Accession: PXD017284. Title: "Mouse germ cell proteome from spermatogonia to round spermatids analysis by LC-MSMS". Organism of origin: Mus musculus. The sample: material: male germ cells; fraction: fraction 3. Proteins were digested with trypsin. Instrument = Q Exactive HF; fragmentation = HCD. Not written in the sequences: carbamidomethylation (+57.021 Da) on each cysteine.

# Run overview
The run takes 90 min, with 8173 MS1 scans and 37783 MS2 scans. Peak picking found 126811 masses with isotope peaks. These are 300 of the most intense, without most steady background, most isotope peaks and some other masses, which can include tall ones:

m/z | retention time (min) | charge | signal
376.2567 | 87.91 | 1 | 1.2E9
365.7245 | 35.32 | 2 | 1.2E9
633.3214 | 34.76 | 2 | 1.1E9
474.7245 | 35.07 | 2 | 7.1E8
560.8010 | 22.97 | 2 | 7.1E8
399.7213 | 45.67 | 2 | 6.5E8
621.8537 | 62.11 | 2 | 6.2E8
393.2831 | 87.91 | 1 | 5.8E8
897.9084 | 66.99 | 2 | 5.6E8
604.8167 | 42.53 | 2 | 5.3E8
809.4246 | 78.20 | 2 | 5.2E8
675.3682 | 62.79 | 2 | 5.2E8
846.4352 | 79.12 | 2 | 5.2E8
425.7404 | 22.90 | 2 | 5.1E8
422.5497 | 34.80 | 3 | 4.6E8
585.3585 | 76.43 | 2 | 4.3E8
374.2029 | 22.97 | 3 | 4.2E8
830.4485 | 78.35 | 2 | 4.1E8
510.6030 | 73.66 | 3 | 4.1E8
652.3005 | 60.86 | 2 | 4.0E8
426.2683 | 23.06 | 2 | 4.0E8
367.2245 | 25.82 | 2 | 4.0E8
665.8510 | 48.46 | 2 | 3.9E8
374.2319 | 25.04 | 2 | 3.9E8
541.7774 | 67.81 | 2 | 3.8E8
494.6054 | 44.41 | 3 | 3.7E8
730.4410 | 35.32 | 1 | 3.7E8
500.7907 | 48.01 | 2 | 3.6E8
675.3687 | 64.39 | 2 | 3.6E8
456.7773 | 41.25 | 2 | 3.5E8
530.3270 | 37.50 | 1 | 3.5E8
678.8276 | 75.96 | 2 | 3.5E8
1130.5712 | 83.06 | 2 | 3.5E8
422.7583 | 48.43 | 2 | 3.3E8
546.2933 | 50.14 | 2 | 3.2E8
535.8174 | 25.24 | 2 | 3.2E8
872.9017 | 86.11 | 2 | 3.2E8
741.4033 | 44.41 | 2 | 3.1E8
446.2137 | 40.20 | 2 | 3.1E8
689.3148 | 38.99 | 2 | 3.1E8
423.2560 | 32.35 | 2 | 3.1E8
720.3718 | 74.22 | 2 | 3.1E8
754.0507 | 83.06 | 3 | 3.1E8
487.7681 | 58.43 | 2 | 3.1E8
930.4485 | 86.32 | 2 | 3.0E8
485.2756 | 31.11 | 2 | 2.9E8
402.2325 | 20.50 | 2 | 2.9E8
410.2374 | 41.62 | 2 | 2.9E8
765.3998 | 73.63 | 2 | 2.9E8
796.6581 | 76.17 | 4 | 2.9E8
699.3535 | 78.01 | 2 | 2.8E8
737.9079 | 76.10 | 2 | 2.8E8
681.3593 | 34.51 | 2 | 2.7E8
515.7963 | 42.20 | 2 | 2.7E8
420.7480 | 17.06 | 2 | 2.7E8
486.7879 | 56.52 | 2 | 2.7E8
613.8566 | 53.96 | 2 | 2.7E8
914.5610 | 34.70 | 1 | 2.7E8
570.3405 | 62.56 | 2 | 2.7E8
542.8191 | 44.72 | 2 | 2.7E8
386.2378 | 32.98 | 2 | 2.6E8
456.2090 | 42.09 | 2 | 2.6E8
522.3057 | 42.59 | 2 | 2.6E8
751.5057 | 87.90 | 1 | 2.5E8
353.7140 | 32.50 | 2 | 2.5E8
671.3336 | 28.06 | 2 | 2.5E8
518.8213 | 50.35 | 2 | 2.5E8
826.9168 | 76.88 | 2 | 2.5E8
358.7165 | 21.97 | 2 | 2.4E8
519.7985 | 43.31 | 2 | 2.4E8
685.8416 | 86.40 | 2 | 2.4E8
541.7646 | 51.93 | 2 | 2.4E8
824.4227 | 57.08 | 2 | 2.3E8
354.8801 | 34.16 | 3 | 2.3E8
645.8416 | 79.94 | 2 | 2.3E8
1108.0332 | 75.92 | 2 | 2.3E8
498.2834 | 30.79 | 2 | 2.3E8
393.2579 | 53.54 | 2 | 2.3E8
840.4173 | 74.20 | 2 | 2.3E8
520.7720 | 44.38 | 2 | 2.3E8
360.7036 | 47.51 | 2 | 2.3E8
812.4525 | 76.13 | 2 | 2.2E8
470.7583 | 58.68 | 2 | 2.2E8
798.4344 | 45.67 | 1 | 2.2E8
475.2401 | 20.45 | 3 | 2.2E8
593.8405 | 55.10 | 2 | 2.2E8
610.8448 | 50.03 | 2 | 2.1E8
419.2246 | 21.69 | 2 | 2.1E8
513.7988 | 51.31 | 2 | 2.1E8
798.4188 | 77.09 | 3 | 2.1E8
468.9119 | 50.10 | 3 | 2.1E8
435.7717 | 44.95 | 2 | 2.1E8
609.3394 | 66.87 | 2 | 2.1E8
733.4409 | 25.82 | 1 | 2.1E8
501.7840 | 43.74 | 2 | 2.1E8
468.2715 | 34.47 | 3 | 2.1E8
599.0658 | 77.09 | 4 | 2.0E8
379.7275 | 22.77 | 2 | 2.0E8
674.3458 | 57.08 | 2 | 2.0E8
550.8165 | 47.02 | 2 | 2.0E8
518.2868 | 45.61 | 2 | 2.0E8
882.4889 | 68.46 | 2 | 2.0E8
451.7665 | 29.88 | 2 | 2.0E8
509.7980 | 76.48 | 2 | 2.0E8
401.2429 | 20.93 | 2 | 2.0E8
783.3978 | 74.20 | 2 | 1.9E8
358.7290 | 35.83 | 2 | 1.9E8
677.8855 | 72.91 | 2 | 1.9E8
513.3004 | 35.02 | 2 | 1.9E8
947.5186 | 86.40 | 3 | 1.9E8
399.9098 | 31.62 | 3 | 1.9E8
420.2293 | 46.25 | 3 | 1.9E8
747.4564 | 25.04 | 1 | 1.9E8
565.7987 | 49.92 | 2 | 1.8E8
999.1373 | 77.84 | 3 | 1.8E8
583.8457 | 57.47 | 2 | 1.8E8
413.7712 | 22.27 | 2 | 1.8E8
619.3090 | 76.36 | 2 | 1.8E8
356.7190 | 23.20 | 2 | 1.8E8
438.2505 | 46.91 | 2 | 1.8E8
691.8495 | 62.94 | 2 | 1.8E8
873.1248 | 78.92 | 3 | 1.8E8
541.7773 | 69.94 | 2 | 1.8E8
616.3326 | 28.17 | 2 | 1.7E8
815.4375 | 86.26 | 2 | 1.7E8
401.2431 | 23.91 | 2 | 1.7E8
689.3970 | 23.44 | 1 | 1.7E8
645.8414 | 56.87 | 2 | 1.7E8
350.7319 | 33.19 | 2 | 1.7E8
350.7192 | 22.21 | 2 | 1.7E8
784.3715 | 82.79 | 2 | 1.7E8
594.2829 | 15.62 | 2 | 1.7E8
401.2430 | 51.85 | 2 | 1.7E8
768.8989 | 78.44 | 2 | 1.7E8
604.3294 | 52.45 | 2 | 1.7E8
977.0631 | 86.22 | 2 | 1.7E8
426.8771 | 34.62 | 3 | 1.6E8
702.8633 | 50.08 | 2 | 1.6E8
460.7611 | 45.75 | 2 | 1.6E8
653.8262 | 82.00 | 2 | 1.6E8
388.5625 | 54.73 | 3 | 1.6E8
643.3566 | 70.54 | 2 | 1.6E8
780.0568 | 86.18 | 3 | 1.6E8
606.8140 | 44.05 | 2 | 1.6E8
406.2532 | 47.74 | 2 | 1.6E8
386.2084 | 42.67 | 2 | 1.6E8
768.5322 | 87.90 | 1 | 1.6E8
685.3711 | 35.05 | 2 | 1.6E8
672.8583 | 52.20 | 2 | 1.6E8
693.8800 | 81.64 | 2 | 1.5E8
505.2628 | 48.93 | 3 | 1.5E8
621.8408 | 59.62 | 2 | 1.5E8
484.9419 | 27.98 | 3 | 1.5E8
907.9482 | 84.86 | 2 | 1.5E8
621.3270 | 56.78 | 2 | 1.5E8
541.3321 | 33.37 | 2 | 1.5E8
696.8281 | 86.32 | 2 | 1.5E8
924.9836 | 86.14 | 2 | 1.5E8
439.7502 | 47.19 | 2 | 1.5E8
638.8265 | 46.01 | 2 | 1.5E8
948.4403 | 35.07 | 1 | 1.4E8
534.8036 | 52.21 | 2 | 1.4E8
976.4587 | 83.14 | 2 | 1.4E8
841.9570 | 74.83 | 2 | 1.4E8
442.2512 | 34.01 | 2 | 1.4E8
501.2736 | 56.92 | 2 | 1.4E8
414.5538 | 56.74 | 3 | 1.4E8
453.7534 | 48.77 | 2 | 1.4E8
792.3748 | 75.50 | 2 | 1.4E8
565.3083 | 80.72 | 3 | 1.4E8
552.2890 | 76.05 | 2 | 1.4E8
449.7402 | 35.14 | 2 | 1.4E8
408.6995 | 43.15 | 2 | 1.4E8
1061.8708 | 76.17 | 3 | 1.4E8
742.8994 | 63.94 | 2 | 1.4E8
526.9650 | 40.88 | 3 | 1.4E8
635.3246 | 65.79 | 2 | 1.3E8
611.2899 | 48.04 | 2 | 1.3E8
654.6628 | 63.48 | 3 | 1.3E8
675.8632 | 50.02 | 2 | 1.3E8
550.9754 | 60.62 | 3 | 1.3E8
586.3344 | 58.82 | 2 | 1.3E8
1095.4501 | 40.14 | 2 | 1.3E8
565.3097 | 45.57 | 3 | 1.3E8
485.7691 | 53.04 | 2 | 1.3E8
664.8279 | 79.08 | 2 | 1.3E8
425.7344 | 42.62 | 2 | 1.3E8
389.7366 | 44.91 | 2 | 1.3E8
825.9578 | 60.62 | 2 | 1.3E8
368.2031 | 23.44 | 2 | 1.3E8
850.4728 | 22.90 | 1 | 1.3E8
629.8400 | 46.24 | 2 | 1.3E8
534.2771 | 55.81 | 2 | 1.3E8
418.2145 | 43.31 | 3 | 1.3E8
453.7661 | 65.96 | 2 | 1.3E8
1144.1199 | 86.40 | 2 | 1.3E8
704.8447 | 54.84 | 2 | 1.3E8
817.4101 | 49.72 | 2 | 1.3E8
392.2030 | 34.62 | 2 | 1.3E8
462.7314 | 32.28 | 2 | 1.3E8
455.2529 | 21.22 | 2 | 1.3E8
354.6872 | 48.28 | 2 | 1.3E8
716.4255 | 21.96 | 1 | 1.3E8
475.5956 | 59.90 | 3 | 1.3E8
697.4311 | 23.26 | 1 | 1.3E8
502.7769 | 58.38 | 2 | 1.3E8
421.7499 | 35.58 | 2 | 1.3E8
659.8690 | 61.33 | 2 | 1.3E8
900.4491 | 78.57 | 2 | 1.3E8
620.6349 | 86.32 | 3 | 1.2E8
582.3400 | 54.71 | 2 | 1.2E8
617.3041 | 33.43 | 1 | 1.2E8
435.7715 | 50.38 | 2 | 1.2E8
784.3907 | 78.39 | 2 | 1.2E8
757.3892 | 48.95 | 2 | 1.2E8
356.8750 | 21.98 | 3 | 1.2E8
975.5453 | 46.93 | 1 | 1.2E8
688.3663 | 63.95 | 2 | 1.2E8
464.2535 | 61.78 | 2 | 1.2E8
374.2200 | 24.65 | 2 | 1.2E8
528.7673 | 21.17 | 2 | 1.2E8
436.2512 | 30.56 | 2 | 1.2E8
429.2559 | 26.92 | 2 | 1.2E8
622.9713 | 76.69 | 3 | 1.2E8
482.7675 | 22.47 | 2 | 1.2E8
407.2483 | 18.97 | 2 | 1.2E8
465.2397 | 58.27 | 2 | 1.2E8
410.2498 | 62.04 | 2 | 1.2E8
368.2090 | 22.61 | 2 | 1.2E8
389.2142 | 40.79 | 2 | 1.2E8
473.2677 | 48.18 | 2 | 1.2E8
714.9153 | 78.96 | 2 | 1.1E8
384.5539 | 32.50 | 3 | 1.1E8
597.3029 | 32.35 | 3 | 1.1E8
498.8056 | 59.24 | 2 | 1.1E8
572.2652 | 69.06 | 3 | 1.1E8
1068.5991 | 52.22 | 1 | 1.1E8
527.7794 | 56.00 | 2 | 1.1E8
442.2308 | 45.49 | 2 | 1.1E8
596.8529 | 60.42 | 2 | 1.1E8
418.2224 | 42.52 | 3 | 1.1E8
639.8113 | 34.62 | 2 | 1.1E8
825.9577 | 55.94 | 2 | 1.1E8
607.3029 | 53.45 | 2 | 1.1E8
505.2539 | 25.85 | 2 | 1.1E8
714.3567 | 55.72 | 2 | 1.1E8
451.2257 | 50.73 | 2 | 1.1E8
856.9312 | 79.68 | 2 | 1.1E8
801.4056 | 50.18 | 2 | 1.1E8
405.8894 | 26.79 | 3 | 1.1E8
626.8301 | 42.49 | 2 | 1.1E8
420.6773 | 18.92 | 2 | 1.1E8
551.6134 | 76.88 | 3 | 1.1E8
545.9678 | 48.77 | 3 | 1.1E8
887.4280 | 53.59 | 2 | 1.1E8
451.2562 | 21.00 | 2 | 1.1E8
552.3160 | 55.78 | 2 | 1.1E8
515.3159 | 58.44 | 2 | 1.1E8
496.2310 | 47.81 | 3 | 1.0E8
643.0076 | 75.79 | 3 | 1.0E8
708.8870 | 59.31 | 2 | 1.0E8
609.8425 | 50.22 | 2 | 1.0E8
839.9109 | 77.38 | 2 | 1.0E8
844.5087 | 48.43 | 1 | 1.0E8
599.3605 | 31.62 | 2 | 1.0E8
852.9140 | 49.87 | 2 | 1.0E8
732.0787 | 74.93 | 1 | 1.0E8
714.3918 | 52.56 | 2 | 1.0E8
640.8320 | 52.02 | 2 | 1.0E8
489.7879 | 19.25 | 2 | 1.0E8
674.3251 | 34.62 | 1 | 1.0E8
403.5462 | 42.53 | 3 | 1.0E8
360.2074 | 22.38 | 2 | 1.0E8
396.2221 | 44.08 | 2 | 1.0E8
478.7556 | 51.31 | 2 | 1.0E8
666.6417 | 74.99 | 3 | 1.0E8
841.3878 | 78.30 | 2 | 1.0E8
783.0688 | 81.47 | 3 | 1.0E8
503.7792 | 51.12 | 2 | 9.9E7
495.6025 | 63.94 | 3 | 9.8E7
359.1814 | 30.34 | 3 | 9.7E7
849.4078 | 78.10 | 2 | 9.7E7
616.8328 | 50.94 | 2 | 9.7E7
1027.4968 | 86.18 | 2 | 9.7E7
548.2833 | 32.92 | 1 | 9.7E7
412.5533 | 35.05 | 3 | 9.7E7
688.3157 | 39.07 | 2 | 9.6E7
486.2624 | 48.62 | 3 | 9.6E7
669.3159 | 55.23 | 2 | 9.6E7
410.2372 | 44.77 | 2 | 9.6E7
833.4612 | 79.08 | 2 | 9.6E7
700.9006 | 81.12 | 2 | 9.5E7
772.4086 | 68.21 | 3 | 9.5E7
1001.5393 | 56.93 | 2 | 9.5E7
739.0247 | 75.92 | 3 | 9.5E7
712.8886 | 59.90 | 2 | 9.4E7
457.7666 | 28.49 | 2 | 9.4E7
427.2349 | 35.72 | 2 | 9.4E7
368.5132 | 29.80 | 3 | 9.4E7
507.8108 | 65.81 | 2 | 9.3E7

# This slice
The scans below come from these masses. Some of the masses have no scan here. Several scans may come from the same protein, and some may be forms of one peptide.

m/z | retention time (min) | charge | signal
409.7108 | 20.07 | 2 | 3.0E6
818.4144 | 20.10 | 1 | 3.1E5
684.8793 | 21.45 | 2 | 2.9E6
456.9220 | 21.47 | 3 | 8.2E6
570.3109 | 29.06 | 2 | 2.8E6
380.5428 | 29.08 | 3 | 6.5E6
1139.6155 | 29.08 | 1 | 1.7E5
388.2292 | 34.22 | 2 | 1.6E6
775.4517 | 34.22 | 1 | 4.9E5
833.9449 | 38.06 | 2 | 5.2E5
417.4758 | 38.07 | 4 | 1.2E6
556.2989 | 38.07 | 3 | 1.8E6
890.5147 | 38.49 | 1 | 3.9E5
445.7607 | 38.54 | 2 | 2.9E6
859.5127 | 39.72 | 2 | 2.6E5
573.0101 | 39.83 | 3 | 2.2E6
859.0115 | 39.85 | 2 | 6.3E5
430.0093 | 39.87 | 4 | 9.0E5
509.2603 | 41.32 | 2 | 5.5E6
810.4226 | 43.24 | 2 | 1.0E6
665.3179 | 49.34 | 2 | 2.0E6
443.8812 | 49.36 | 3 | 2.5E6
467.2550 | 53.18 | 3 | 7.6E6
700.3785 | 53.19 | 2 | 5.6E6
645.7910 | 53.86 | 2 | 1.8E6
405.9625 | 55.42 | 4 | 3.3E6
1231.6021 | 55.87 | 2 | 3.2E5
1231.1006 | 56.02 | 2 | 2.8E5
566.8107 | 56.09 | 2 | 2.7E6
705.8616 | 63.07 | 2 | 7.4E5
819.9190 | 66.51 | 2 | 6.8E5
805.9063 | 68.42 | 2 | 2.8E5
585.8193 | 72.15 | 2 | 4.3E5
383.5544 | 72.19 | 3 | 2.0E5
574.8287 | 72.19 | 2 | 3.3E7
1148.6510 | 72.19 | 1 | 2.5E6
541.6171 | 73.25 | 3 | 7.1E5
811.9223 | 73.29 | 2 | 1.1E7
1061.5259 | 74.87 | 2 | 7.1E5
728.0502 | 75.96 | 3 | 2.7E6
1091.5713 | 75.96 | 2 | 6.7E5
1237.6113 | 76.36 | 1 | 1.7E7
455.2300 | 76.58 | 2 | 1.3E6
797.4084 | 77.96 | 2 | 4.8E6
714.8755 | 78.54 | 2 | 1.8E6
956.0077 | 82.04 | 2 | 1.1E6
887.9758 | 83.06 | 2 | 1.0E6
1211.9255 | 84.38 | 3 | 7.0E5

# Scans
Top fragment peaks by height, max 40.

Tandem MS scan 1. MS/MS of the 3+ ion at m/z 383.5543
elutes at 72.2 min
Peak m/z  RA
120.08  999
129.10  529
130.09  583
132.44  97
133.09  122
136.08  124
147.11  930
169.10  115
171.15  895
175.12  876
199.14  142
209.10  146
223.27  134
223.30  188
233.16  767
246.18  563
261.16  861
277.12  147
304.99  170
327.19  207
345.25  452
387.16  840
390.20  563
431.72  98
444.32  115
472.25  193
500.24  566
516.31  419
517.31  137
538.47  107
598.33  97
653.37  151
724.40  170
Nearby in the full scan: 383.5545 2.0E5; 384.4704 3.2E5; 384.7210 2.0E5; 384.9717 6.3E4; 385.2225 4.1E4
Top hit: LFEISDVVVK
Certainty: firm, 99%
Fragment ions: Imm-F at 120.08 | y1-H2O at 129.10 | y1-NH3 at 130.09 | y1 at 147.11 | int VV-CO at 171.15 | int VV at 199.14 | a2 at 233.16 | y2 at 246.18 | b2 at 261.16 | int FE at 277.12 | y3 at 345.25 | b3 at 390.20 | y4 at 444.32
Probably mixed in: DRDLLVVAHDLIR (4+), giving y1 at 175.12 | b3 at 387.16 | b4 at 500.24 | y4 at 516.31 | y5 at 653.37

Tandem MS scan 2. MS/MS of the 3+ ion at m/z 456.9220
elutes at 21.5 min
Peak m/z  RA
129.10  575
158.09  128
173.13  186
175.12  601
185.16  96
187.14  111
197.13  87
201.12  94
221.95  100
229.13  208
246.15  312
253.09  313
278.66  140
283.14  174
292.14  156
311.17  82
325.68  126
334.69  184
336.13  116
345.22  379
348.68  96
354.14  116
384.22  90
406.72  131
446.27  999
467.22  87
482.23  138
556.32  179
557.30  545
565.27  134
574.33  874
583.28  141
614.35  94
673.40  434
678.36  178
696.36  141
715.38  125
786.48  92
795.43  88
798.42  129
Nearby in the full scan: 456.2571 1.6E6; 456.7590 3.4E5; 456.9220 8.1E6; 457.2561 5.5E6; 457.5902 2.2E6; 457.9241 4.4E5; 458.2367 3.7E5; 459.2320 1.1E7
Top hit: TKDHTLVQTVAR
Certainty: firm, 99%
Fragment ions: y1-NH3 at 158.09 | int TV-CO at 173.13 | y1 at 175.12 | int TV at 201.12 | y2-NH3 at 229.13 | y2 at 246.15 | int DH at 253.09 | y5-H2O^2+ at 278.66 | b5-H2O^2+ at 283.14 | b5^2+ at 292.14 | int DHT-H2O at 336.13 | y3 at 345.22 | b6^2+ at 348.68 | int DHT at 354.14 | y4 at 446.27 | int DHTL at 467.22 | b4 at 482.23 | y5-H2O at 556.32 | y5-NH3 at 557.30 | b5-H2O at 565.27 | y5 at 574.33 | b5 at 583.28 | y6 at 673.40 | b6-H2O at 678.36 | b6 at 696.36 | y7 at 786.48 | b7 at 795.43

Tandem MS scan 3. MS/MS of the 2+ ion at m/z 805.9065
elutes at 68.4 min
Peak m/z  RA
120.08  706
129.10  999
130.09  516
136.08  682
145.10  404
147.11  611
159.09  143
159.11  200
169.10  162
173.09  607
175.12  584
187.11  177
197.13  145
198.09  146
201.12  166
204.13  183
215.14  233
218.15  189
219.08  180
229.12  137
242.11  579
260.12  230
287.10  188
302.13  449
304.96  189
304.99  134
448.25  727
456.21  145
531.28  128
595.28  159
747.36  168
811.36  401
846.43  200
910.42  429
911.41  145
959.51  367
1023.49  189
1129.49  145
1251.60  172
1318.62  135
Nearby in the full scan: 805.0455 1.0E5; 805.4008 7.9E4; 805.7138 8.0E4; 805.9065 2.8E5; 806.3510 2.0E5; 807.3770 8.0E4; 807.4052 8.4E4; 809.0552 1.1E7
Top hit: TASVDIIVTDM[Oxidation]PFGK at M+1
Certainty: firm, 99%
Fragment ions: Imm-F at 120.08 | y1-H2O at 129.10 | y1-NH3 at 130.09 | a2 at 145.10 | y1 at 147.11 | b2 at 173.09 | y2-NH3 at 187.11 | int VT at 201.12 | y2 at 204.13 | int DI at 229.12 | b3-H2O at 242.11 | b3 at 260.12 | int SVD at 302.13 | y4 at 448.25 | b5-H2O at 456.21 | y5 at 595.28 | y7-CH4SO at 747.36 | y7 at 811.36 | y8-CH4SO at 846.43 | y8 at 910.42 | y9-CH4SO at 959.51

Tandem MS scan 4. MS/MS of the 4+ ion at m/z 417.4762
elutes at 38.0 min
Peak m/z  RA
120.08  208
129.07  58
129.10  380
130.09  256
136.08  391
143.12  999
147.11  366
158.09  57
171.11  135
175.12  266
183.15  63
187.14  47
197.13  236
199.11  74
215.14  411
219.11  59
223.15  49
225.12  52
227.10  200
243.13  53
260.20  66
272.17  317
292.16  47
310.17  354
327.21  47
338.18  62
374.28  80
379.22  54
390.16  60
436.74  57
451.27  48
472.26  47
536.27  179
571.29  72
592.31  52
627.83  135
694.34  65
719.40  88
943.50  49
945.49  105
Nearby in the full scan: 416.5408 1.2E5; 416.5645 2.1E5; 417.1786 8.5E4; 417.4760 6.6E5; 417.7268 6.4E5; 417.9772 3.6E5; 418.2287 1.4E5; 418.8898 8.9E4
Top hit: GIELAVRPHSAPEYK
Certainty: firm, 99%
Fragment ions: y1-H2O at 129.10 | y1-NH3 at 130.09 | Imm-Y at 136.08 | a2 at 143.12 | y1 at 147.11 | b2 at 171.11 | int PE-CO at 199.11 | int IE-CO at 215.14 | int IE-H2O at 225.12 | int PE at 227.10 | int IE at 243.13 | y2-H2O at 292.16 | y2 at 310.17 | int AVR at 327.21 | int PEY at 390.16 | y4 at 536.27 | y10^2+ at 592.31 | y11^2+ at 627.83 | y6 at 694.34

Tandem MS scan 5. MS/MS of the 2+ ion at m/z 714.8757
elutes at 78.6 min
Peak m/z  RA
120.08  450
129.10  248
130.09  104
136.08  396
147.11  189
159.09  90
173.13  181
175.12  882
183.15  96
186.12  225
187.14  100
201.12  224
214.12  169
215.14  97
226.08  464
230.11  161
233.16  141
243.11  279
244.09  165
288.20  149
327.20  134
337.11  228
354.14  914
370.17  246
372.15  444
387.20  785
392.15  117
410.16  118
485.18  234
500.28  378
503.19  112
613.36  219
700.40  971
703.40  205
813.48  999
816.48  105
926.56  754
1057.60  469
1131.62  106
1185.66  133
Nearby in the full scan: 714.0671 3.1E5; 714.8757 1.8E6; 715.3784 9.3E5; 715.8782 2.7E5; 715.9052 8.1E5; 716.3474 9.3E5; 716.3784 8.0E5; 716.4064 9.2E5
Top hit: ENQMLLSLLPDR
Certainty: firm, 99%
Fragment ions: int LS-CO at 173.13 | y1 at 175.12 | int LS at 201.12 | b2-H2O at 226.08 | int NQ at 243.11 | b2 at 244.09 | b3-H2O at 354.14 | y3-NH3 at 370.17 | b3 at 372.15 | y3 at 387.20 | b4-H2O at 485.18 | y4 at 500.28 | b4 at 503.19 | y5 at 613.36 | y6 at 700.40 | y7 at 813.48 | y8 at 926.56 | y9 at 1057.60 | y10 at 1185.66

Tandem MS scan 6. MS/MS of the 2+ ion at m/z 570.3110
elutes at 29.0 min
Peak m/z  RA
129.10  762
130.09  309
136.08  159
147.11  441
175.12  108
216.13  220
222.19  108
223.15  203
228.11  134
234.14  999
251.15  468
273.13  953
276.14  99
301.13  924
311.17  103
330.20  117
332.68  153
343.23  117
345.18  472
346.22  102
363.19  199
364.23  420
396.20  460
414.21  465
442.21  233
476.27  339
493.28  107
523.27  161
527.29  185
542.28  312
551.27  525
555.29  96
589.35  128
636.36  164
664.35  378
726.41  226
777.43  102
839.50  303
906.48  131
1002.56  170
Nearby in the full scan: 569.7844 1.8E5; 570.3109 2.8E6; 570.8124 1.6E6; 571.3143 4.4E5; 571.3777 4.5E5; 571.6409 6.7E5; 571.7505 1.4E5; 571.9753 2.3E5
Top hit: HYLHIIESK
Certainty: firm, 99%
Fragment ions: y1-H2O at 129.10 | y1-NH3 at 130.09 | Imm-Y at 136.08 | y1 at 147.11 | y2-H2O at 216.13 | int LH-CO at 223.15 | y2 at 234.14 | int LH at 251.15 | a2 at 273.13 | b4^2+ at 276.14 | b2 at 301.13 | b5^2+ at 332.68 | y3-H2O at 345.18 | y3 at 363.19 | int LHI at 364.23 | b3-H2O at 396.20 | b3 at 414.21 | y4 at 476.27 | int HIIE at 493.28 | a4 at 523.27 | int YLHI at 527.29 | b4 at 551.27 | y5 at 589.35 | a5 at 636.36 | b5 at 664.35 | y6 at 726.41 | b6 at 777.43 | y7 at 839.50 | b7 at 906.48 | y8 at 1002.56

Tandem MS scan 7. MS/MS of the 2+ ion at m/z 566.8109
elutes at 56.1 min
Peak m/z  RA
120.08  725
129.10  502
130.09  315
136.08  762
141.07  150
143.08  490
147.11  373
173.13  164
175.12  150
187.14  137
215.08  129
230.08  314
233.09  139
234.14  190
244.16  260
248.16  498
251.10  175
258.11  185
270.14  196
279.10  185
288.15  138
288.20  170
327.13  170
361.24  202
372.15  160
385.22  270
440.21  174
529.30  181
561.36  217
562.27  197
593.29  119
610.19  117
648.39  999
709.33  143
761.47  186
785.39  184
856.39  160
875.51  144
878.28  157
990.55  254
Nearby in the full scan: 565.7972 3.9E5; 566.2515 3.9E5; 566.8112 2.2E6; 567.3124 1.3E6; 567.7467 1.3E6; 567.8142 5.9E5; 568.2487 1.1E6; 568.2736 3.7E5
Top hit: AAN[Deamidated]NISSLLTK
Certainty: firm, 98%
Fragment ions: y1-H2O at 129.10 | y1-NH3 at 130.09 | b2 at 143.08 | y1 at 147.11 | y2 at 248.16 | b3 at 258.11 | int ISS-H2O at 270.14 | int ISS at 288.15 | y3 at 361.24 | b4 at 372.15 | y5 at 561.36 | y6 at 648.39 | y7 at 761.47 | y8 at 875.51 | y9 at 990.55

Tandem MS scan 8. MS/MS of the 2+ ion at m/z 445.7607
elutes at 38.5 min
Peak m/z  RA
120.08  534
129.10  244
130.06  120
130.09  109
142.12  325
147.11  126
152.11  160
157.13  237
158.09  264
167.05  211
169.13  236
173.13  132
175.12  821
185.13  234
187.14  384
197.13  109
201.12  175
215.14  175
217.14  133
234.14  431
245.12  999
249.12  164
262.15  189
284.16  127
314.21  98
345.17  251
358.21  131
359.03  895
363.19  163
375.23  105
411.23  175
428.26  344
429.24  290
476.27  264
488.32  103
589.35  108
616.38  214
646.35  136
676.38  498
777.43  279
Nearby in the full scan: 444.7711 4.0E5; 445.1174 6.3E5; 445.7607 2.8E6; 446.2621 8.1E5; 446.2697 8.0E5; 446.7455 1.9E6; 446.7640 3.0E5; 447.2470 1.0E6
Top hit: LTSLLESK
Certainty: firm, 99%
Fragment ions: y1-H2O at 129.10 | y1-NH3 at 130.09 | y1 at 147.11 | a2 at 187.14 | b2-H2O at 197.13 | b2 at 215.14 | y2 at 234.14 | b3-H2O at 284.16 | int SLL at 314.21 | y3-H2O at 345.17 | y3 at 363.19 | y4 at 476.27 | y5 at 589.35 | y6 at 676.38 | y7 at 777.43

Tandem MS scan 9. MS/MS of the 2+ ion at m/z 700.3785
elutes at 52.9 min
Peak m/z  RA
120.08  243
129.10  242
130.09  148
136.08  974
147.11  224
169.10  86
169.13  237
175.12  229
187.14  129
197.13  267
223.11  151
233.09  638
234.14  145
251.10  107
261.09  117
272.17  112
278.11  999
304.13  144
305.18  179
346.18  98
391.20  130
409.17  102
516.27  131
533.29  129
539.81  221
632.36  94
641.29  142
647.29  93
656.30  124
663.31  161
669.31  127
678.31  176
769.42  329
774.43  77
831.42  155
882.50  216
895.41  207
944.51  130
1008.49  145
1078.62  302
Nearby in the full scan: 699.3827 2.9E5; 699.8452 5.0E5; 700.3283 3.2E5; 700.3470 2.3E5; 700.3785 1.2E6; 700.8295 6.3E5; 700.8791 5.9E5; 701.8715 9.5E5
Top hit: YSAPVIHVLDASK
Certainty: firm, 99%
Fragment ions: y1-H2O at 129.10 | y1-NH3 at 130.09 | Imm-Y at 136.08 | y1 at 147.11 | int AP at 169.10 | int PV-CO at 169.13 | int PV at 197.13 | a2 at 223.11 | b2-H2O at 233.09 | y2 at 234.14 | b2 at 251.10 | b3-H2O at 304.13 | y3 at 305.18 | y5 at 533.29 | y10^2+ at 539.81 | y6 at 632.36 | y7 at 769.42 | y8 at 882.50 | y10 at 1078.62
Probably mixed in: YNILGTNTIM[Oxidation]DK (2+), giving b2 at 278.11 | b3 at 391.20 | y3 at 409.17 | y8 at 895.41 | y9 at 1008.49

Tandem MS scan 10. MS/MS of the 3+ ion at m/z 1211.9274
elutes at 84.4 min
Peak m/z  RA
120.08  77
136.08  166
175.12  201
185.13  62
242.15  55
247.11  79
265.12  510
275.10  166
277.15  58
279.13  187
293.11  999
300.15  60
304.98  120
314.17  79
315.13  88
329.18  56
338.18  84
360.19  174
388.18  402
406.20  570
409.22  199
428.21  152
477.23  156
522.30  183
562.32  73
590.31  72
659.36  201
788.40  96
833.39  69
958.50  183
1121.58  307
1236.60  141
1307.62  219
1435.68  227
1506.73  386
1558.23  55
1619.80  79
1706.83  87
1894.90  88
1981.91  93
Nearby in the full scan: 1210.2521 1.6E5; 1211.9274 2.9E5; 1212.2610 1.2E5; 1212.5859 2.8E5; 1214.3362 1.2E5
Top hit: EYLLAGADIIETNTFSSTSIAQADYGLEHLAYR at M+1
Certainty: good, 90%
Next best: EYLLAGADIIETN[Deamidated]TFSSTSIAQADYGLEHLAYR (speculative, 10%)
Deamidation and a 13C precursor both add about 1 Da.
Fragment ions, assuming the first: Imm-F at 120.08 | Imm-Y at 136.08 | y1 at 175.12 | int LA at 185.13 | int LAG at 242.15 | a2 at 265.12 | b2-H2O at 275.10 | int YL at 277.15 | b2 at 293.11 | int ADI at 300.15 | int QAD at 315.13 | y2 at 338.18 | b3-H2O at 388.18 | b3 at 406.20 | y3 at 409.22 | y4 at 522.30 | a5 at 562.32 | b5 at 590.31 | y5 at 659.36 | y6 at 788.40 | b8 at 833.39 | y8 at 958.50 | y9 at 1121.58 | y10 at 1236.60 | y11 at 1307.62 | y12 at 1435.68 | y13 at 1506.73 | y14 at 1619.80 | y15 at 1706.83 | y17 at 1894.90 | y18 at 1981.91

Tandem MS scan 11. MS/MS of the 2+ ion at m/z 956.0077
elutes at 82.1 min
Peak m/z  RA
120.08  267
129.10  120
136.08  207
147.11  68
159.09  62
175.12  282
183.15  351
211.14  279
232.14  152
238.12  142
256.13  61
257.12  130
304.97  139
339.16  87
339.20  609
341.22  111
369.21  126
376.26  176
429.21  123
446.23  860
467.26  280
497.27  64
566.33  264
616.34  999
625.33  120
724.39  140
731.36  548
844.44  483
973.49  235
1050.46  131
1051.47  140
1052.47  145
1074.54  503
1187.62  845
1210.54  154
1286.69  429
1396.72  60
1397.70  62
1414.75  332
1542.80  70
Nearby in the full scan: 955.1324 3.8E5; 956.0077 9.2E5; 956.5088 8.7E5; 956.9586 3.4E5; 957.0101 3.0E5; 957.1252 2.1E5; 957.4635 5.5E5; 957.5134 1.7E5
Top hit: none found

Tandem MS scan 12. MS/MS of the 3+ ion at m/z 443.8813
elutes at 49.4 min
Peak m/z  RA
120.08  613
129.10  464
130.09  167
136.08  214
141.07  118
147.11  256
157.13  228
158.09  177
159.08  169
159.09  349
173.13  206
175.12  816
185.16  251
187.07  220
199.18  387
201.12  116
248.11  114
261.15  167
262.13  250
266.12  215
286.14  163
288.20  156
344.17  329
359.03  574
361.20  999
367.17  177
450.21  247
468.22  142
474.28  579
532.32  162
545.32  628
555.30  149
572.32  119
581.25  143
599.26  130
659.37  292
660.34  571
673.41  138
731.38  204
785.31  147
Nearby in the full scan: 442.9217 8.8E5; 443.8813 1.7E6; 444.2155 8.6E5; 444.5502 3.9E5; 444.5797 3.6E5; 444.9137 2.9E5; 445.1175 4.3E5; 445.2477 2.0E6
Top hit: GAHTTMADALWR
Certainty: firm, 99%
Fragment ions: y1-NH3 at 158.09 | int AD-CO at 159.08 | Imm-W at 159.09 | y1 at 175.12 | int AD at 187.07 | b3-H2O at 248.11 | b3 at 266.12 | y2-NH3 at 344.17 | y2 at 361.20 | b4 at 367.17 | b5-H2O at 450.21 | b5 at 468.22 | y3 at 474.28 | y4 at 545.32 | b6-H2O at 581.25 | b6 at 599.26 | y5 at 660.34 | y6 at 731.38 | b8 at 785.31

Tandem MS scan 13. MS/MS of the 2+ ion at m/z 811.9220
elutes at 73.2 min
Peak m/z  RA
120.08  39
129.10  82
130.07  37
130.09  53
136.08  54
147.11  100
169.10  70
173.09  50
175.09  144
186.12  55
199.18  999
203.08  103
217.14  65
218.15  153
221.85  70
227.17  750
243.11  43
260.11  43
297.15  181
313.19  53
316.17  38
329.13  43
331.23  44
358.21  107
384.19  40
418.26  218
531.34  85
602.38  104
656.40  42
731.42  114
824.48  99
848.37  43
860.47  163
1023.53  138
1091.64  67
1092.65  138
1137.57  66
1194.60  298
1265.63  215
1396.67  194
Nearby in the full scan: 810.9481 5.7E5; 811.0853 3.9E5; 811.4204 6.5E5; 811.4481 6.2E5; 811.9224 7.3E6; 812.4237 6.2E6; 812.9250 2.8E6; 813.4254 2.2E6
Top hit: LIMAGNYEEALSIAK
Certainty: firm, 99%
Fragment ions: y1-H2O at 129.10 | y1-NH3 at 130.09 | Imm-Y at 136.08 | y1 at 147.11 | int MA-CO at 175.09 | a2 at 199.18 | int MA at 203.08 | y2 at 218.15 | b2 at 227.17 | int AGN at 243.11 | int MAG at 260.11 | int IMA at 316.17 | y3 at 331.23 | b3 at 358.21 | y4 at 418.26 | y5 at 531.34 | y6 at 602.38 | y7 at 731.42 | y8 at 860.47 | y9 at 1023.53 | y10 at 1137.57 | y11 at 1194.60 | y12 at 1265.63 | y13 at 1396.67

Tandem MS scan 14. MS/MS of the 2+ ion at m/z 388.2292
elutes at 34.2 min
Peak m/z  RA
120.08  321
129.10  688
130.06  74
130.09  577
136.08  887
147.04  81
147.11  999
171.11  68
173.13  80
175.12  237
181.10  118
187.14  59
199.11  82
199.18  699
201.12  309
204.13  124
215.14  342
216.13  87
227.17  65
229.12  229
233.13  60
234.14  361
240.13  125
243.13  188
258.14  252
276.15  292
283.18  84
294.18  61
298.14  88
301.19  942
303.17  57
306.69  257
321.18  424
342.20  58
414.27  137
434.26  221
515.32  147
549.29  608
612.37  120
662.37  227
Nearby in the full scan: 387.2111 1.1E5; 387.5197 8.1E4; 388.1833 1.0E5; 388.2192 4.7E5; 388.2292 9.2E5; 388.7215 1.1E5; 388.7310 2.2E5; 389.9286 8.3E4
Top hit: LIDLSSK
Certainty: good, 95%
Fragment ions: y1-H2O at 129.10 | y1-NH3 at 130.09 | y1 at 147.11 | int LS-CO at 173.13 | a2 at 199.18 | int LS at 201.12 | y2-H2O at 216.13 | b2 at 227.17 | int ID at 229.12 | y2 at 234.14 | y3-H2O at 303.17 | y3 at 321.18 | b3 at 342.20 | y4 at 434.26 | y5 at 549.29 | y6 at 662.37

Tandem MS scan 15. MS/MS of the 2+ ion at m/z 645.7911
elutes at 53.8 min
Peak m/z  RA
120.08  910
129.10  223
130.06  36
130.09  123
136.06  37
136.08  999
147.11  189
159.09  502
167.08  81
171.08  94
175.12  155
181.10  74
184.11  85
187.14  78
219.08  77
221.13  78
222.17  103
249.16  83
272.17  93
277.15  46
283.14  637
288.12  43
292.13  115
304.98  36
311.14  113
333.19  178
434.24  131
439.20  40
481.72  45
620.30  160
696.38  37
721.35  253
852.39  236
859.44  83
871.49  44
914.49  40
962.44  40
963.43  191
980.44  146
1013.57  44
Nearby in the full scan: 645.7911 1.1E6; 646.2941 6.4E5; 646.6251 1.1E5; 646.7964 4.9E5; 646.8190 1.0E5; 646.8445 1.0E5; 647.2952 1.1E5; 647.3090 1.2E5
Top hit: FYQMTGETWK
Certainty: firm, 99%
Fragment ions: Imm-F at 120.08 | y1-H2O at 129.10 | y1-NH3 at 130.09 | Imm-Y at 136.08 | y1 at 147.11 | Imm-W at 159.09 | a2 at 283.14 | int TGE at 288.12 | int YQ at 292.13 | b2 at 311.14 | y2 at 333.19 | y3 at 434.24 | b3 at 439.20 | y8-H2O^2+ at 481.72 | y5 at 620.30 | y6 at 721.35 | y7 at 852.39 | y8-H2O at 962.44 | y8-NH3 at 963.43 | y8 at 980.44

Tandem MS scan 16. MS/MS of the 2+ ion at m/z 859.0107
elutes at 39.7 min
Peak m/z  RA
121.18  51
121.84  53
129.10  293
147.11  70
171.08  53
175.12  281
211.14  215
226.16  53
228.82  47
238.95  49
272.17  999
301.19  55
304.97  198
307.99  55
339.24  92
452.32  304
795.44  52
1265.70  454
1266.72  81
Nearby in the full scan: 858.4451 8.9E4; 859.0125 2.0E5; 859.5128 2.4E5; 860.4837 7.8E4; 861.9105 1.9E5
Top hit: KPIIPQKEPSPLLEK
Certainty: good, 90%
Fragment ions: y1-H2O at 129.10 | y1 at 147.11 | b2 at 226.16 | b3 at 339.24 | b4 at 452.32

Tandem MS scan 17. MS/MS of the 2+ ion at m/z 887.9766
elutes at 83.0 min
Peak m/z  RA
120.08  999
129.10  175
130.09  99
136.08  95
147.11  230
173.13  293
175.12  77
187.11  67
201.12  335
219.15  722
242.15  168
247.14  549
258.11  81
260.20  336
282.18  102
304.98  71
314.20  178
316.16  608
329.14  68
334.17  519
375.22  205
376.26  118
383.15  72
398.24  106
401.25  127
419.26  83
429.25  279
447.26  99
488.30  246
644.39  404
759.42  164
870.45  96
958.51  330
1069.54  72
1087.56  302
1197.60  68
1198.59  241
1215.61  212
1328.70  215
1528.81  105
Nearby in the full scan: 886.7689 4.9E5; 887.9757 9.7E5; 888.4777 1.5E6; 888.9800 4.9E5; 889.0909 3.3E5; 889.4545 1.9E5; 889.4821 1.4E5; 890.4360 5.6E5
Top hit: FVSLLQEAQDGVLDLK
Certainty: firm, 99%
Fragment ions: Imm-F at 120.08 | y1-H2O at 129.10 | y1-NH3 at 130.09 | y1 at 147.11 | int SL-CO at 173.13 | int VS at 187.11 | int SL at 201.12 | a2 at 219.15 | int LQ at 242.15 | b2 at 247.14 | int QE at 258.11 | y2 at 260.20 | int SLL at 314.20 | b3-H2O at 316.16 | int QEA at 329.14 | b3 at 334.17 | y3 at 375.22 | a4 at 419.26 | b4-H2O at 429.25 | b4 at 447.26 | y4 at 488.30 | y6 at 644.39 | y7 at 759.42 | y8-NH3 at 870.45 | y9 at 958.51 | y10-H2O at 1069.54 | y10 at 1087.56 | y11-H2O at 1197.60 | y11-NH3 at 1198.59 | y11 at 1215.61 | y12 at 1328.70 | y14 at 1528.81

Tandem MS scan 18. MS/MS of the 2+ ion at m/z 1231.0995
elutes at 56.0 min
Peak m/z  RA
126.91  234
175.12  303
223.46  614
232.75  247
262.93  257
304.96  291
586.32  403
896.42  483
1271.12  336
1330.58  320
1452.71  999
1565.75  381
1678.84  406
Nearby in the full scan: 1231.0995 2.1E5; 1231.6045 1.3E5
Top hit: FGPDTQHLILNENCPSVHNLR
Certainty: tentative, 60%
Fragment ions: y1 at 175.12 | b8 at 896.42 | y12 at 1452.71 | y14 at 1678.84

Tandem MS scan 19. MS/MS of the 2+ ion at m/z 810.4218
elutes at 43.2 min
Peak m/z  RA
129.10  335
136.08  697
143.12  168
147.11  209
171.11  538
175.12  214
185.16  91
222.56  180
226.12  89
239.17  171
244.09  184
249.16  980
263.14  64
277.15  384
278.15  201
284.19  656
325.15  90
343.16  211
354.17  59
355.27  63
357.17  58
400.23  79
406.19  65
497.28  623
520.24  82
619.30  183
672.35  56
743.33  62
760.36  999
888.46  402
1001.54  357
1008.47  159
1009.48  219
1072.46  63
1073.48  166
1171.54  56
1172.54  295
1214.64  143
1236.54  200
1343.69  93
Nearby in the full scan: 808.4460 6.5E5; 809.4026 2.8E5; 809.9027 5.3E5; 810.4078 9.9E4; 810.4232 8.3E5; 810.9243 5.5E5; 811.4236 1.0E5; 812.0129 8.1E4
Top hit: YIENVLKPQQEMK
Certainty: firm, 99%
Fragment ions: y1-H2O at 129.10 | Imm-Y at 136.08 | y1 at 147.11 | int PQ at 226.12 | int EN at 244.09 | a2 at 249.16 | b2 at 277.15 | y2 at 278.15 | int ENV-H2O at 325.15 | int ENV at 343.16 | int PQQ at 354.17 | int IEN at 357.17 | b3 at 406.19 | b4 at 520.24 | b5 at 619.30 | y11^2+ at 672.35 | y6-NH3 at 743.33 | y6 at 760.36 | y7 at 888.46 | y8 at 1001.54 | y10 at 1214.64 | y11 at 1343.69

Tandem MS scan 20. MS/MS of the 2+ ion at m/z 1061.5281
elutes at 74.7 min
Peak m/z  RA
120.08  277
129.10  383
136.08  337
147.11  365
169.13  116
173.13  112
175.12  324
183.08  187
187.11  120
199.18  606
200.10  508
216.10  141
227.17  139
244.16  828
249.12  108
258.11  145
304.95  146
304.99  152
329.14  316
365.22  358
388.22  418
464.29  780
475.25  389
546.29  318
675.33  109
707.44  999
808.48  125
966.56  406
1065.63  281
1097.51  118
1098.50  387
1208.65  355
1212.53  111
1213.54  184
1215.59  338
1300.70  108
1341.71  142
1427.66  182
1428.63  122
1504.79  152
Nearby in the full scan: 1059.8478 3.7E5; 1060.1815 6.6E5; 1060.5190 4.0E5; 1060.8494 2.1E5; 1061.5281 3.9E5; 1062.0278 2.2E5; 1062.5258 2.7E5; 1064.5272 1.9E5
Top hit: AQEASMYEFVSATPPVAVPK
Certainty: good, 90%
Fragment ions: Imm-F at 120.08 | y1-H2O at 129.10 | Imm-Y at 136.08 | y1 at 147.11 | b2-NH3 at 183.08 | int VS at 187.11 | b2 at 200.10 | y2 at 244.16 | int QE at 258.11 | b3 at 329.14 | int PPVA at 365.22 | int PPVAV at 464.29 | y7 at 707.44 | y8 at 808.48 | y10 at 966.56 | y11 at 1065.63 | y14 at 1504.79

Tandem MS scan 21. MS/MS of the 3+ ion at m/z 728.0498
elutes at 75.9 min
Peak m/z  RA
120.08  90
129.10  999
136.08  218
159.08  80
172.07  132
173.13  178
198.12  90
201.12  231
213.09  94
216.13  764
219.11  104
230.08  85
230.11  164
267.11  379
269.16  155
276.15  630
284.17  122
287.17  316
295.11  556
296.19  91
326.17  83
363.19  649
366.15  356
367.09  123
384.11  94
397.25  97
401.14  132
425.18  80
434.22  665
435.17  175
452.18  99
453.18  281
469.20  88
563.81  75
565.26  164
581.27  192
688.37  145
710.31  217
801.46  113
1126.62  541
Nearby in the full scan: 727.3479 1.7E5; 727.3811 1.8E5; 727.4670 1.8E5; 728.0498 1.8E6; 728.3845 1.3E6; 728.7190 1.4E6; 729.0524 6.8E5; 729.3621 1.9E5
Top hit: GNNDILSITQPDIIYQIHK
Certainty: good, 90%
Fragment ions: y1-H2O at 129.10 | Imm-Y at 136.08 | b2 at 172.07 | y2 at 284.17 | b4-NH3 at 384.11 | y3 at 397.25 | b4 at 401.14 | y9^2+ at 563.81 | y5 at 688.37 | y6 at 801.46 | y9 at 1126.62

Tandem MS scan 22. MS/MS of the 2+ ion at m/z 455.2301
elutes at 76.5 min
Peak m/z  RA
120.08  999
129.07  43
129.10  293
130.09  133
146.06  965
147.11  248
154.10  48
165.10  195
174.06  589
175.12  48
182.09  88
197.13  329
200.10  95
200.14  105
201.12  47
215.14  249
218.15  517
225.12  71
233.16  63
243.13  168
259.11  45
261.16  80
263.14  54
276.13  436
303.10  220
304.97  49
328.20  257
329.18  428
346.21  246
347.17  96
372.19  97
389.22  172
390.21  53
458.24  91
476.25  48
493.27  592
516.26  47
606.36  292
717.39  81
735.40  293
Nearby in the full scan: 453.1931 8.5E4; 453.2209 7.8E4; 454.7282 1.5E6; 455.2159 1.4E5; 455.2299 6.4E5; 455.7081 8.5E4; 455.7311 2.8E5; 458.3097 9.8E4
Top hit: not identified

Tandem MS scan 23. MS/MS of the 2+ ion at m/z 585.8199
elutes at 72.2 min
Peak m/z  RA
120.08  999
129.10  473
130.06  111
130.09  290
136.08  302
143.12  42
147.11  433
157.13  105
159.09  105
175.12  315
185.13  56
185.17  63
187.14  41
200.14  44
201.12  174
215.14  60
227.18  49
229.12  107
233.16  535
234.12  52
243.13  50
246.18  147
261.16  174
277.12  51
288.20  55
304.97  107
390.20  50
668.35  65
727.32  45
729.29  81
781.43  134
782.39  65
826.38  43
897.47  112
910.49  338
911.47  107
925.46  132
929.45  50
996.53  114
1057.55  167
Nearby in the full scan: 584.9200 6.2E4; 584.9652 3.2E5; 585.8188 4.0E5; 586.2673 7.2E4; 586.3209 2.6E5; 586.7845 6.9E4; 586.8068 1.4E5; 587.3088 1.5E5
Relative to scan 1, the neutral mass is about 21.98 Da heavier. The peaks in common include that scan's b2, b3, y1 and y2.
Top hit: LFEISDVVVK + a sodium ion in place of a proton (+21.982 Da) (site open)
Certainty: good, 90%
Fragment ions: Imm-F at 120.08 | y1-H2O at 129.10 | y1-NH3 at 130.09 | y1 at 147.11 | int IS at 201.12 | int EI-CO at 215.14 | a2 at 233.16 | int EI at 243.13 | y2 at 246.18 | b2 at 261.16 | int FE at 277.12 | b3 at 390.20 | y6 at 668.35 | b6 at 727.32 | y7 at 781.43 | a8 at 897.47 | b8 at 925.46 | y9 at 1057.55

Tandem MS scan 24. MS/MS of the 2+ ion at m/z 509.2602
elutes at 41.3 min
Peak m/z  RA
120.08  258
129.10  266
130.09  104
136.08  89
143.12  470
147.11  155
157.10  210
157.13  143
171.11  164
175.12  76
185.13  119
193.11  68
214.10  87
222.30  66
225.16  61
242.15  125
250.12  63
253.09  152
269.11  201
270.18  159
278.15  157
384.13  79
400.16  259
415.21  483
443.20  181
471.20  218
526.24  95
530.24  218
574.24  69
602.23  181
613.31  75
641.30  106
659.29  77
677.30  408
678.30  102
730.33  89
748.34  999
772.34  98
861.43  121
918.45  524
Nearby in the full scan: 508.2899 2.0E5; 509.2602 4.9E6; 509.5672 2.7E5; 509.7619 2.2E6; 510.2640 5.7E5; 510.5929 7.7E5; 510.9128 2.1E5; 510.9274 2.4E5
Top hit: VGIAFDHMK
Certainty: firm, 99%
Fragment ions: Imm-F at 120.08 | a2 at 129.10 | y1-NH3 at 130.09 | int GI-CO at 143.12 | y1 at 147.11 | b2 at 157.10 | int IA-CO at 157.13 | int GI at 171.11 | int IA at 185.13 | int GIA at 242.15 | int DH at 253.09 | int HM at 269.11 | b3 at 270.18 | y2 at 278.15 | int DHM at 384.13 | int FDH at 400.16 | y3 at 415.21 | int AFDH at 471.20 | y4 at 530.24 | y5-H2O at 659.29 | y5 at 677.30 | y6-H2O at 730.33 | y6 at 748.34 | y7 at 861.43 | y8 at 918.45

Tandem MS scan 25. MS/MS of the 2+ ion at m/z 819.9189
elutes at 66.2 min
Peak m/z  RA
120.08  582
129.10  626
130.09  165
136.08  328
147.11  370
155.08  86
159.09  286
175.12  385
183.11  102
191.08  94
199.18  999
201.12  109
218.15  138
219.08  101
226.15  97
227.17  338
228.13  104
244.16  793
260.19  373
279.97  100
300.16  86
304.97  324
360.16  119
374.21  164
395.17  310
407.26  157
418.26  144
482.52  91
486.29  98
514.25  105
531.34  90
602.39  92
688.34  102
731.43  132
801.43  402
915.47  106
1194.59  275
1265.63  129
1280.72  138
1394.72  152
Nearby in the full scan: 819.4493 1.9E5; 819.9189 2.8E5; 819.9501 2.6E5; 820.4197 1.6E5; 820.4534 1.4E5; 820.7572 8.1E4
Relative to scan 13, this peptide measures about 15.99 Da heavier. Shared peaks include that scan's y1, y2, y4, y5, y6, y7, y11 and y12. Shifted by that mass: that scan's b3 to 374.21.
Top hit: LIM[Oxidation]AGNYEEALSIAK
Certainty: firm, 99%
Fragment ions: y1-H2O at 129.10 | y1-NH3 at 130.09 | Imm-Y at 136.08 | y1 at 147.11 | a2 at 199.18 | y2-NH3 at 201.12 | y2 at 218.15 | b2 at 227.17 | b3 at 374.21 | y4 at 418.26 | y5 at 531.34 | y6 at 602.39 | y7 at 731.43 | y11 at 1194.59 | y12 at 1265.63

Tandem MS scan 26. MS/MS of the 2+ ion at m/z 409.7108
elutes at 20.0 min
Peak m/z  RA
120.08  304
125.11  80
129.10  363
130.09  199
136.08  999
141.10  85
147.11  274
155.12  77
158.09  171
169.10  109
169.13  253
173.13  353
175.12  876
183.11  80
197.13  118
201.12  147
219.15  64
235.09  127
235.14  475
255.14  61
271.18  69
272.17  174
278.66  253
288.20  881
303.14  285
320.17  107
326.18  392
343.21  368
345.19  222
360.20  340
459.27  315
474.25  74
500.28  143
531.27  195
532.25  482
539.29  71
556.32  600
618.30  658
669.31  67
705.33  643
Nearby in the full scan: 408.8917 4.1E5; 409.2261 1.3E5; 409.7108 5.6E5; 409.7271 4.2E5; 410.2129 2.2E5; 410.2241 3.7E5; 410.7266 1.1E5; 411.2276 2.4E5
Top hit: LSSGMPAR
Certainty: firm, 99%
Fragment ions: y1-NH3 at 158.09 | a2 at 173.13 | y1 at 175.12 | b2-H2O at 183.11 | b2 at 201.12 | y3-NH3 at 326.18 | y3 at 343.21 | y4 at 474.25 | y5 at 531.27 | y6 at 618.30 | y7 at 705.33

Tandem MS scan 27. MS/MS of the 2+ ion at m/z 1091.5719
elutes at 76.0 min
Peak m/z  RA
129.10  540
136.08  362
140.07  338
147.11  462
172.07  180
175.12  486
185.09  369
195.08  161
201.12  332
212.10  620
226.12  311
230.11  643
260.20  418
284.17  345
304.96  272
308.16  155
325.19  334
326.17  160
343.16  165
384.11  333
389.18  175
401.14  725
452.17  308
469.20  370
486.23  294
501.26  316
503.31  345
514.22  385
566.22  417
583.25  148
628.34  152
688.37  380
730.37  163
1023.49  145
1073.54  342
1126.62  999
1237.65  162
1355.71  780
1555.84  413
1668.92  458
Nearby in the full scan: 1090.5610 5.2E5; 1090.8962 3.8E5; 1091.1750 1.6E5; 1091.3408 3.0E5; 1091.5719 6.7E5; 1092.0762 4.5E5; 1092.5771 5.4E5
Same neutral mass as scan 21, in a different charge state and at about the same time. Recurring here: scan 21's b2, b4, y2, y5 and y9.
Top hit: GNNDILSITQPDIIYQIHK
Certainty: firm, 99%
Fragment ions: y1-H2O at 129.10 | Imm-Y at 136.08 | y1 at 147.11 | b2 at 172.07 | int LS at 201.12 | int TQ-H2O at 212.10 | int QP at 226.12 | int TQ at 230.11 | y2 at 284.17 | int PDI at 326.17 | int NDI at 343.16 | b4-NH3 at 384.11 | b4 at 401.14 | a5 at 486.23 | b5 at 514.22 | y5 at 688.37 | int PDIIYQ at 730.37 | y9 at 1126.62 | y10-NH3 at 1237.65 | y11 at 1355.71 | y13 at 1555.84 | y14 at 1668.92

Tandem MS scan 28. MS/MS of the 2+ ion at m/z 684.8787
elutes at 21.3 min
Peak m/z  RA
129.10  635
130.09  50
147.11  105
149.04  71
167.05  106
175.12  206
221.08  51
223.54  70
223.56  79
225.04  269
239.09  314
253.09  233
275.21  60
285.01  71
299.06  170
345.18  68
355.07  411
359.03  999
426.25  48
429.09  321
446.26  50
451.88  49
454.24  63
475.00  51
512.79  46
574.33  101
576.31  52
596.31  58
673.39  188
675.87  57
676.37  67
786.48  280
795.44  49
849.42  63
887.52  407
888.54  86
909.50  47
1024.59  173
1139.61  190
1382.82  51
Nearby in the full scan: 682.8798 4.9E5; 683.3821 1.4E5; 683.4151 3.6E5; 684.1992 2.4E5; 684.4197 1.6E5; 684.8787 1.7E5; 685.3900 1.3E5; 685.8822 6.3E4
Same neutral mass as scan 2, at another charge and at about the same time. The peaks in common include that scan's b7, y1, y5, y6 and y7.
Top hit: TKDHTLVQTVAR
Certainty: firm, 99%
Fragment ions: y1 at 175.12 | b3 at 345.18 | y9^2+ at 512.79 | y5 at 574.33 | y6 at 673.39 | precursor-H2O^2+ at 675.87 | precursor-NH3^2+ at 676.37 | y7 at 786.48 | b7 at 795.44 | y8 at 887.52 | y9 at 1024.59 | y10 at 1139.61

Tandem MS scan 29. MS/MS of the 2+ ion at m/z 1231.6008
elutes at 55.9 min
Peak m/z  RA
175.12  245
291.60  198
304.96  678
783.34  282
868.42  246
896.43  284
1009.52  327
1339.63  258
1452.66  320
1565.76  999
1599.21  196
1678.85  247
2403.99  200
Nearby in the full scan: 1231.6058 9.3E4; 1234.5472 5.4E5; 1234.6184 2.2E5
Top hit: FGPDTQHLILNENCPSVHNLR at M+1
Certainty: good, 90%
Fragment ions: y1 at 175.12 | b7 at 783.34 | b8 at 896.43 | b9 at 1009.52 | y11 at 1339.63 | y13 at 1565.76 | y14 at 1678.85

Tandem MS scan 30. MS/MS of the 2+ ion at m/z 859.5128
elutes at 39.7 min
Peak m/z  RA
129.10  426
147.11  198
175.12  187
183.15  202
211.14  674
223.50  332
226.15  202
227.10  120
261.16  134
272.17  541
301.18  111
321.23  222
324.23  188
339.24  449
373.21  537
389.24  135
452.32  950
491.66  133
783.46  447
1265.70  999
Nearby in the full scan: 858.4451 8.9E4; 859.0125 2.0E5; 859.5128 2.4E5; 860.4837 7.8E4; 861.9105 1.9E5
Top hit: KPIIPQKEPSPLLEK at M+1
Certainty: good, 90%
Fragment ions: y1-H2O at 129.10 | y1 at 147.11 | int PI-CO at 183.15 | int PI at 211.14 | b2 at 226.15 | int EP at 227.10 | b3-H2O at 321.23 | int PII at 324.23 | b3 at 339.24 | y3 at 389.24 | b4 at 452.32 | y7 at 783.46 | y11 at 1265.70

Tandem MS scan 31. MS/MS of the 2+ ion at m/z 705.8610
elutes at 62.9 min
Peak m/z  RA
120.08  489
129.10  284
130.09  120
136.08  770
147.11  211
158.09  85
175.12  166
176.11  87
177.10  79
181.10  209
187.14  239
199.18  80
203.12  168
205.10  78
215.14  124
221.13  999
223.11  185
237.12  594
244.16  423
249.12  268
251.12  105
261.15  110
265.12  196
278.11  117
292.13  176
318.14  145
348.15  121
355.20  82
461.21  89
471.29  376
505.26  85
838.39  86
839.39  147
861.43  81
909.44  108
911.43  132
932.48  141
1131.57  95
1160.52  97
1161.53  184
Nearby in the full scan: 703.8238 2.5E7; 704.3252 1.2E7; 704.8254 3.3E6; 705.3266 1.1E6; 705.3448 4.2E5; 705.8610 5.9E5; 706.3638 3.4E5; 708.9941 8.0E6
Top hit: TYTIAN[Deamidated]QFPLNK
Certainty: good, 95%
Fragment ions: Imm-F at 120.08 | y1-H2O at 129.10 | y1-NH3 at 130.09 | Imm-Y at 136.08 | y1 at 147.11 | a2 at 237.12 | y2 at 261.15 | b2 at 265.12 | b3-H2O at 348.15 | y4 at 471.29 | y7 at 861.43 | y8 at 932.48

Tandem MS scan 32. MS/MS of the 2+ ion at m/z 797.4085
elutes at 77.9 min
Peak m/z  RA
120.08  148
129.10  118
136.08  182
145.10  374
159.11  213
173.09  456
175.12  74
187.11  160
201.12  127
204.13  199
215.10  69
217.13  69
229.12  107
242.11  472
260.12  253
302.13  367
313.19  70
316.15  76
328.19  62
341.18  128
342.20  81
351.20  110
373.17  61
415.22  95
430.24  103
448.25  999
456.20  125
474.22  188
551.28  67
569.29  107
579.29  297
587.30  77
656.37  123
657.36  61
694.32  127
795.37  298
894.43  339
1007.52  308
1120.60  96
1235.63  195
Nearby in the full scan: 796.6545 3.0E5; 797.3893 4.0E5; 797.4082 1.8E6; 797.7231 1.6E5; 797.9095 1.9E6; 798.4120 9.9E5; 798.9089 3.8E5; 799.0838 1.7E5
Top hit: TASVDIIVTDMPFGK
Certainty: firm, 99%
Fragment ions: Imm-F at 120.08 | y1-H2O at 129.10 | a2 at 145.10 | b2 at 173.09 | y2-NH3 at 187.11 | int VT at 201.12 | y2 at 204.13 | int VD at 215.10 | int DI at 229.12 | b3-H2O at 242.11 | b3 at 260.12 | int SVD at 302.13 | int VTD at 316.15 | int VDI at 328.19 | b4-H2O at 341.18 | int DII at 342.20 | y3 at 351.20 | int ASVD at 373.17 | int SVDI at 415.22 | y4-H2O at 430.24 | y4 at 448.25 | b5-H2O at 456.20 | b5 at 474.22 | b6-H2O at 569.29 | y5 at 579.29 | b6 at 587.30 | y6 at 694.32 | y7 at 795.37 | y8 at 894.43 | y9 at 1007.52 | y10 at 1120.60 | y11 at 1235.63

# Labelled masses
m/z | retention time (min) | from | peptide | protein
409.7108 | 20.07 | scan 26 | LSSGMPAR | Bard1
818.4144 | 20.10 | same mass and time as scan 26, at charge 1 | LSSGMPAR | Bard1
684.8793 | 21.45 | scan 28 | TKDHTLVQTVAR | Rrp1b
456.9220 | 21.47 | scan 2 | TKDHTLVQTVAR | Rrp1b
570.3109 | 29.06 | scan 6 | HYLHIIESK | Farsb
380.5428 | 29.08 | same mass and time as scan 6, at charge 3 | HYLHIIESK | Farsb
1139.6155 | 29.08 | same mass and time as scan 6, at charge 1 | HYLHIIESK | Farsb
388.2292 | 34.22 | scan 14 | LIDLSSK | Cwf19l2 (or a close relative)
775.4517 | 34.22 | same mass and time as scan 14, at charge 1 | LIDLSSK | Cwf19l2 (or a close relative)
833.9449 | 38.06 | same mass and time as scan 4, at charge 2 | GIELAVRPHSAPEYK | Elac2
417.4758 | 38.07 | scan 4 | GIELAVRPHSAPEYK | Elac2
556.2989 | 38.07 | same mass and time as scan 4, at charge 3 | GIELAVRPHSAPEYK | Elac2
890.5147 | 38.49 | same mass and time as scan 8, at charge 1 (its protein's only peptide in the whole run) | LTSLLESK | Ttc5 (rests on one peptide)
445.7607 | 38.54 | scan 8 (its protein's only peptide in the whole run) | LTSLLESK | Ttc5 (rests on one peptide)
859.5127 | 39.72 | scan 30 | KPIIPQKEPSPLLEK at M+1 | Pbrm1
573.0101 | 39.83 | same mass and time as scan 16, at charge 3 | KPIIPQKEPSPLLEK | Pbrm1
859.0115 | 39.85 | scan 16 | KPIIPQKEPSPLLEK | Pbrm1
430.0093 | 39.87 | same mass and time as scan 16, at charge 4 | KPIIPQKEPSPLLEK | Pbrm1
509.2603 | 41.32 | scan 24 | VGIAFDHMK | Elac2
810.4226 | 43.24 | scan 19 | YIENVLKPQQEMK | Ubxn8
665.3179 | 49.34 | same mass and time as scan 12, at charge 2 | GAHTTMADALWR | Pbrm1
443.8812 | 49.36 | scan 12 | GAHTTMADALWR | Pbrm1
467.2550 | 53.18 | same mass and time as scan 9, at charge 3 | YSAPVIHVLDASK | Mtr
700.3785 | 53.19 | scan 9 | YSAPVIHVLDASK | Mtr
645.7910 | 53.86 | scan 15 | FYQMTGETWK | Ubxn8
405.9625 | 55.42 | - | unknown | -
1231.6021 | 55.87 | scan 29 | FGPDTQHLILNENCPSVHNLR at M+1 | Elac2
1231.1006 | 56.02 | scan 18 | FGPDTQHLILNENCPSVHNLR (uncertain) | Elac2, if the peptide is right
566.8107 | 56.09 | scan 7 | AAN[Deamidated]NISSLLTK | Thumpd3
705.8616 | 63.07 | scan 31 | TYTIAN[Deamidated]QFPLNK | Farsb
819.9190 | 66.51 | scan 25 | LIM[Oxidation]AGNYEEALSIAK | Mtr
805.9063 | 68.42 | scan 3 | TASVDIIVTDM[Oxidation]PFGK at M+1 | Thumpd3
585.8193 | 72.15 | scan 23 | LFEISDVVVK with a sodium ion in place of a proton (+21.982 Da) (unlocalised) | Farsb
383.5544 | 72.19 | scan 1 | LFEISDVVVK | Farsb
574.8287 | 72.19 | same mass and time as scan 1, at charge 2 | LFEISDVVVK | Farsb
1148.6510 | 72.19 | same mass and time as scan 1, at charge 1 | LFEISDVVVK | Farsb
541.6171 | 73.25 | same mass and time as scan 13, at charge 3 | LIMAGNYEEALSIAK | Mtr
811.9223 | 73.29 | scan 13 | LIMAGNYEEALSIAK | Mtr
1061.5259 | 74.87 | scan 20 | AQEASMYEFVSATPPVAVPK | Bard1
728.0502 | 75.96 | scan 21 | GNNDILSITQPDIIYQIHK | Mtr
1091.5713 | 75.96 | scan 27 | GNNDILSITQPDIIYQIHK | Mtr
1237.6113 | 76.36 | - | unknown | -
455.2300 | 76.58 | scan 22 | unknown | -
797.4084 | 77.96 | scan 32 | TASVDIIVTDMPFGK | Thumpd3
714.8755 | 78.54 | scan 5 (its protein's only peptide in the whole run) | ENQMLLSLLPDR | Mapda (rests on one peptide)
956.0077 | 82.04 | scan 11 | unknown | -
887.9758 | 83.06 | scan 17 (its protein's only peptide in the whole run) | FVSLLQEAQDGVLDLK | E2f5 (rests on one peptide)
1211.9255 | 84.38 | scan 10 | EYLLAGADIIETNTFSSTSIAQADYGLEHLAYR at M+1 | Mtr

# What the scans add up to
- Scans 1, 6, 23 and 31: 3 peptides of Phenylalanine--tRNA ligase beta subunit (Farsb, Q9WUA2). These scans cover residues 209-217, 384-395 and 474-483 of its 589 residues.
- Scans 3, 7 and 32: 2 peptides of tRNA (guanine(6)-N(2))-methyltransferase THUMP3 (Thumpd3, P97770). These scans cover residues 361-371 and 399-413 of its 505 residues.
- Scans 4, 24 and 29: 3 peptides of Zinc phosphodiesterase ELAC protein 2 (Elac2, Q80Y81). These scans cover residues 152-166, 357-377 and 739-747 of its 831 residues. Scan 18 may belong here too.
- Scans 9, 10, 13, 21, 25 and 27: 4 peptides of Methionine synthase (Mtr, A6H5Y3). These scans cover residues 52-103, 377-391 and 864-876 of its 1253 residues.
- Scans 12, 16 and 30: 2 peptides of Protein polybromo-1 (Pbrm1, Q8BSQ9). These scans cover residues 1293-1307 and 1602-1613 of its 1634 residues.
- Scans 15 and 19: 2 peptides of UBX domain-containing protein 8 (Ubxn8, Q9QZ49). These scans cover residues 98-110 and 118-127 of its 277 residues.
- Scans 20 and 26: 2 peptides of BRCA1-associated RING domain protein 1 (Bard1, O70445). These scans cover residues 167-186 and 403-410 of its 765 residues.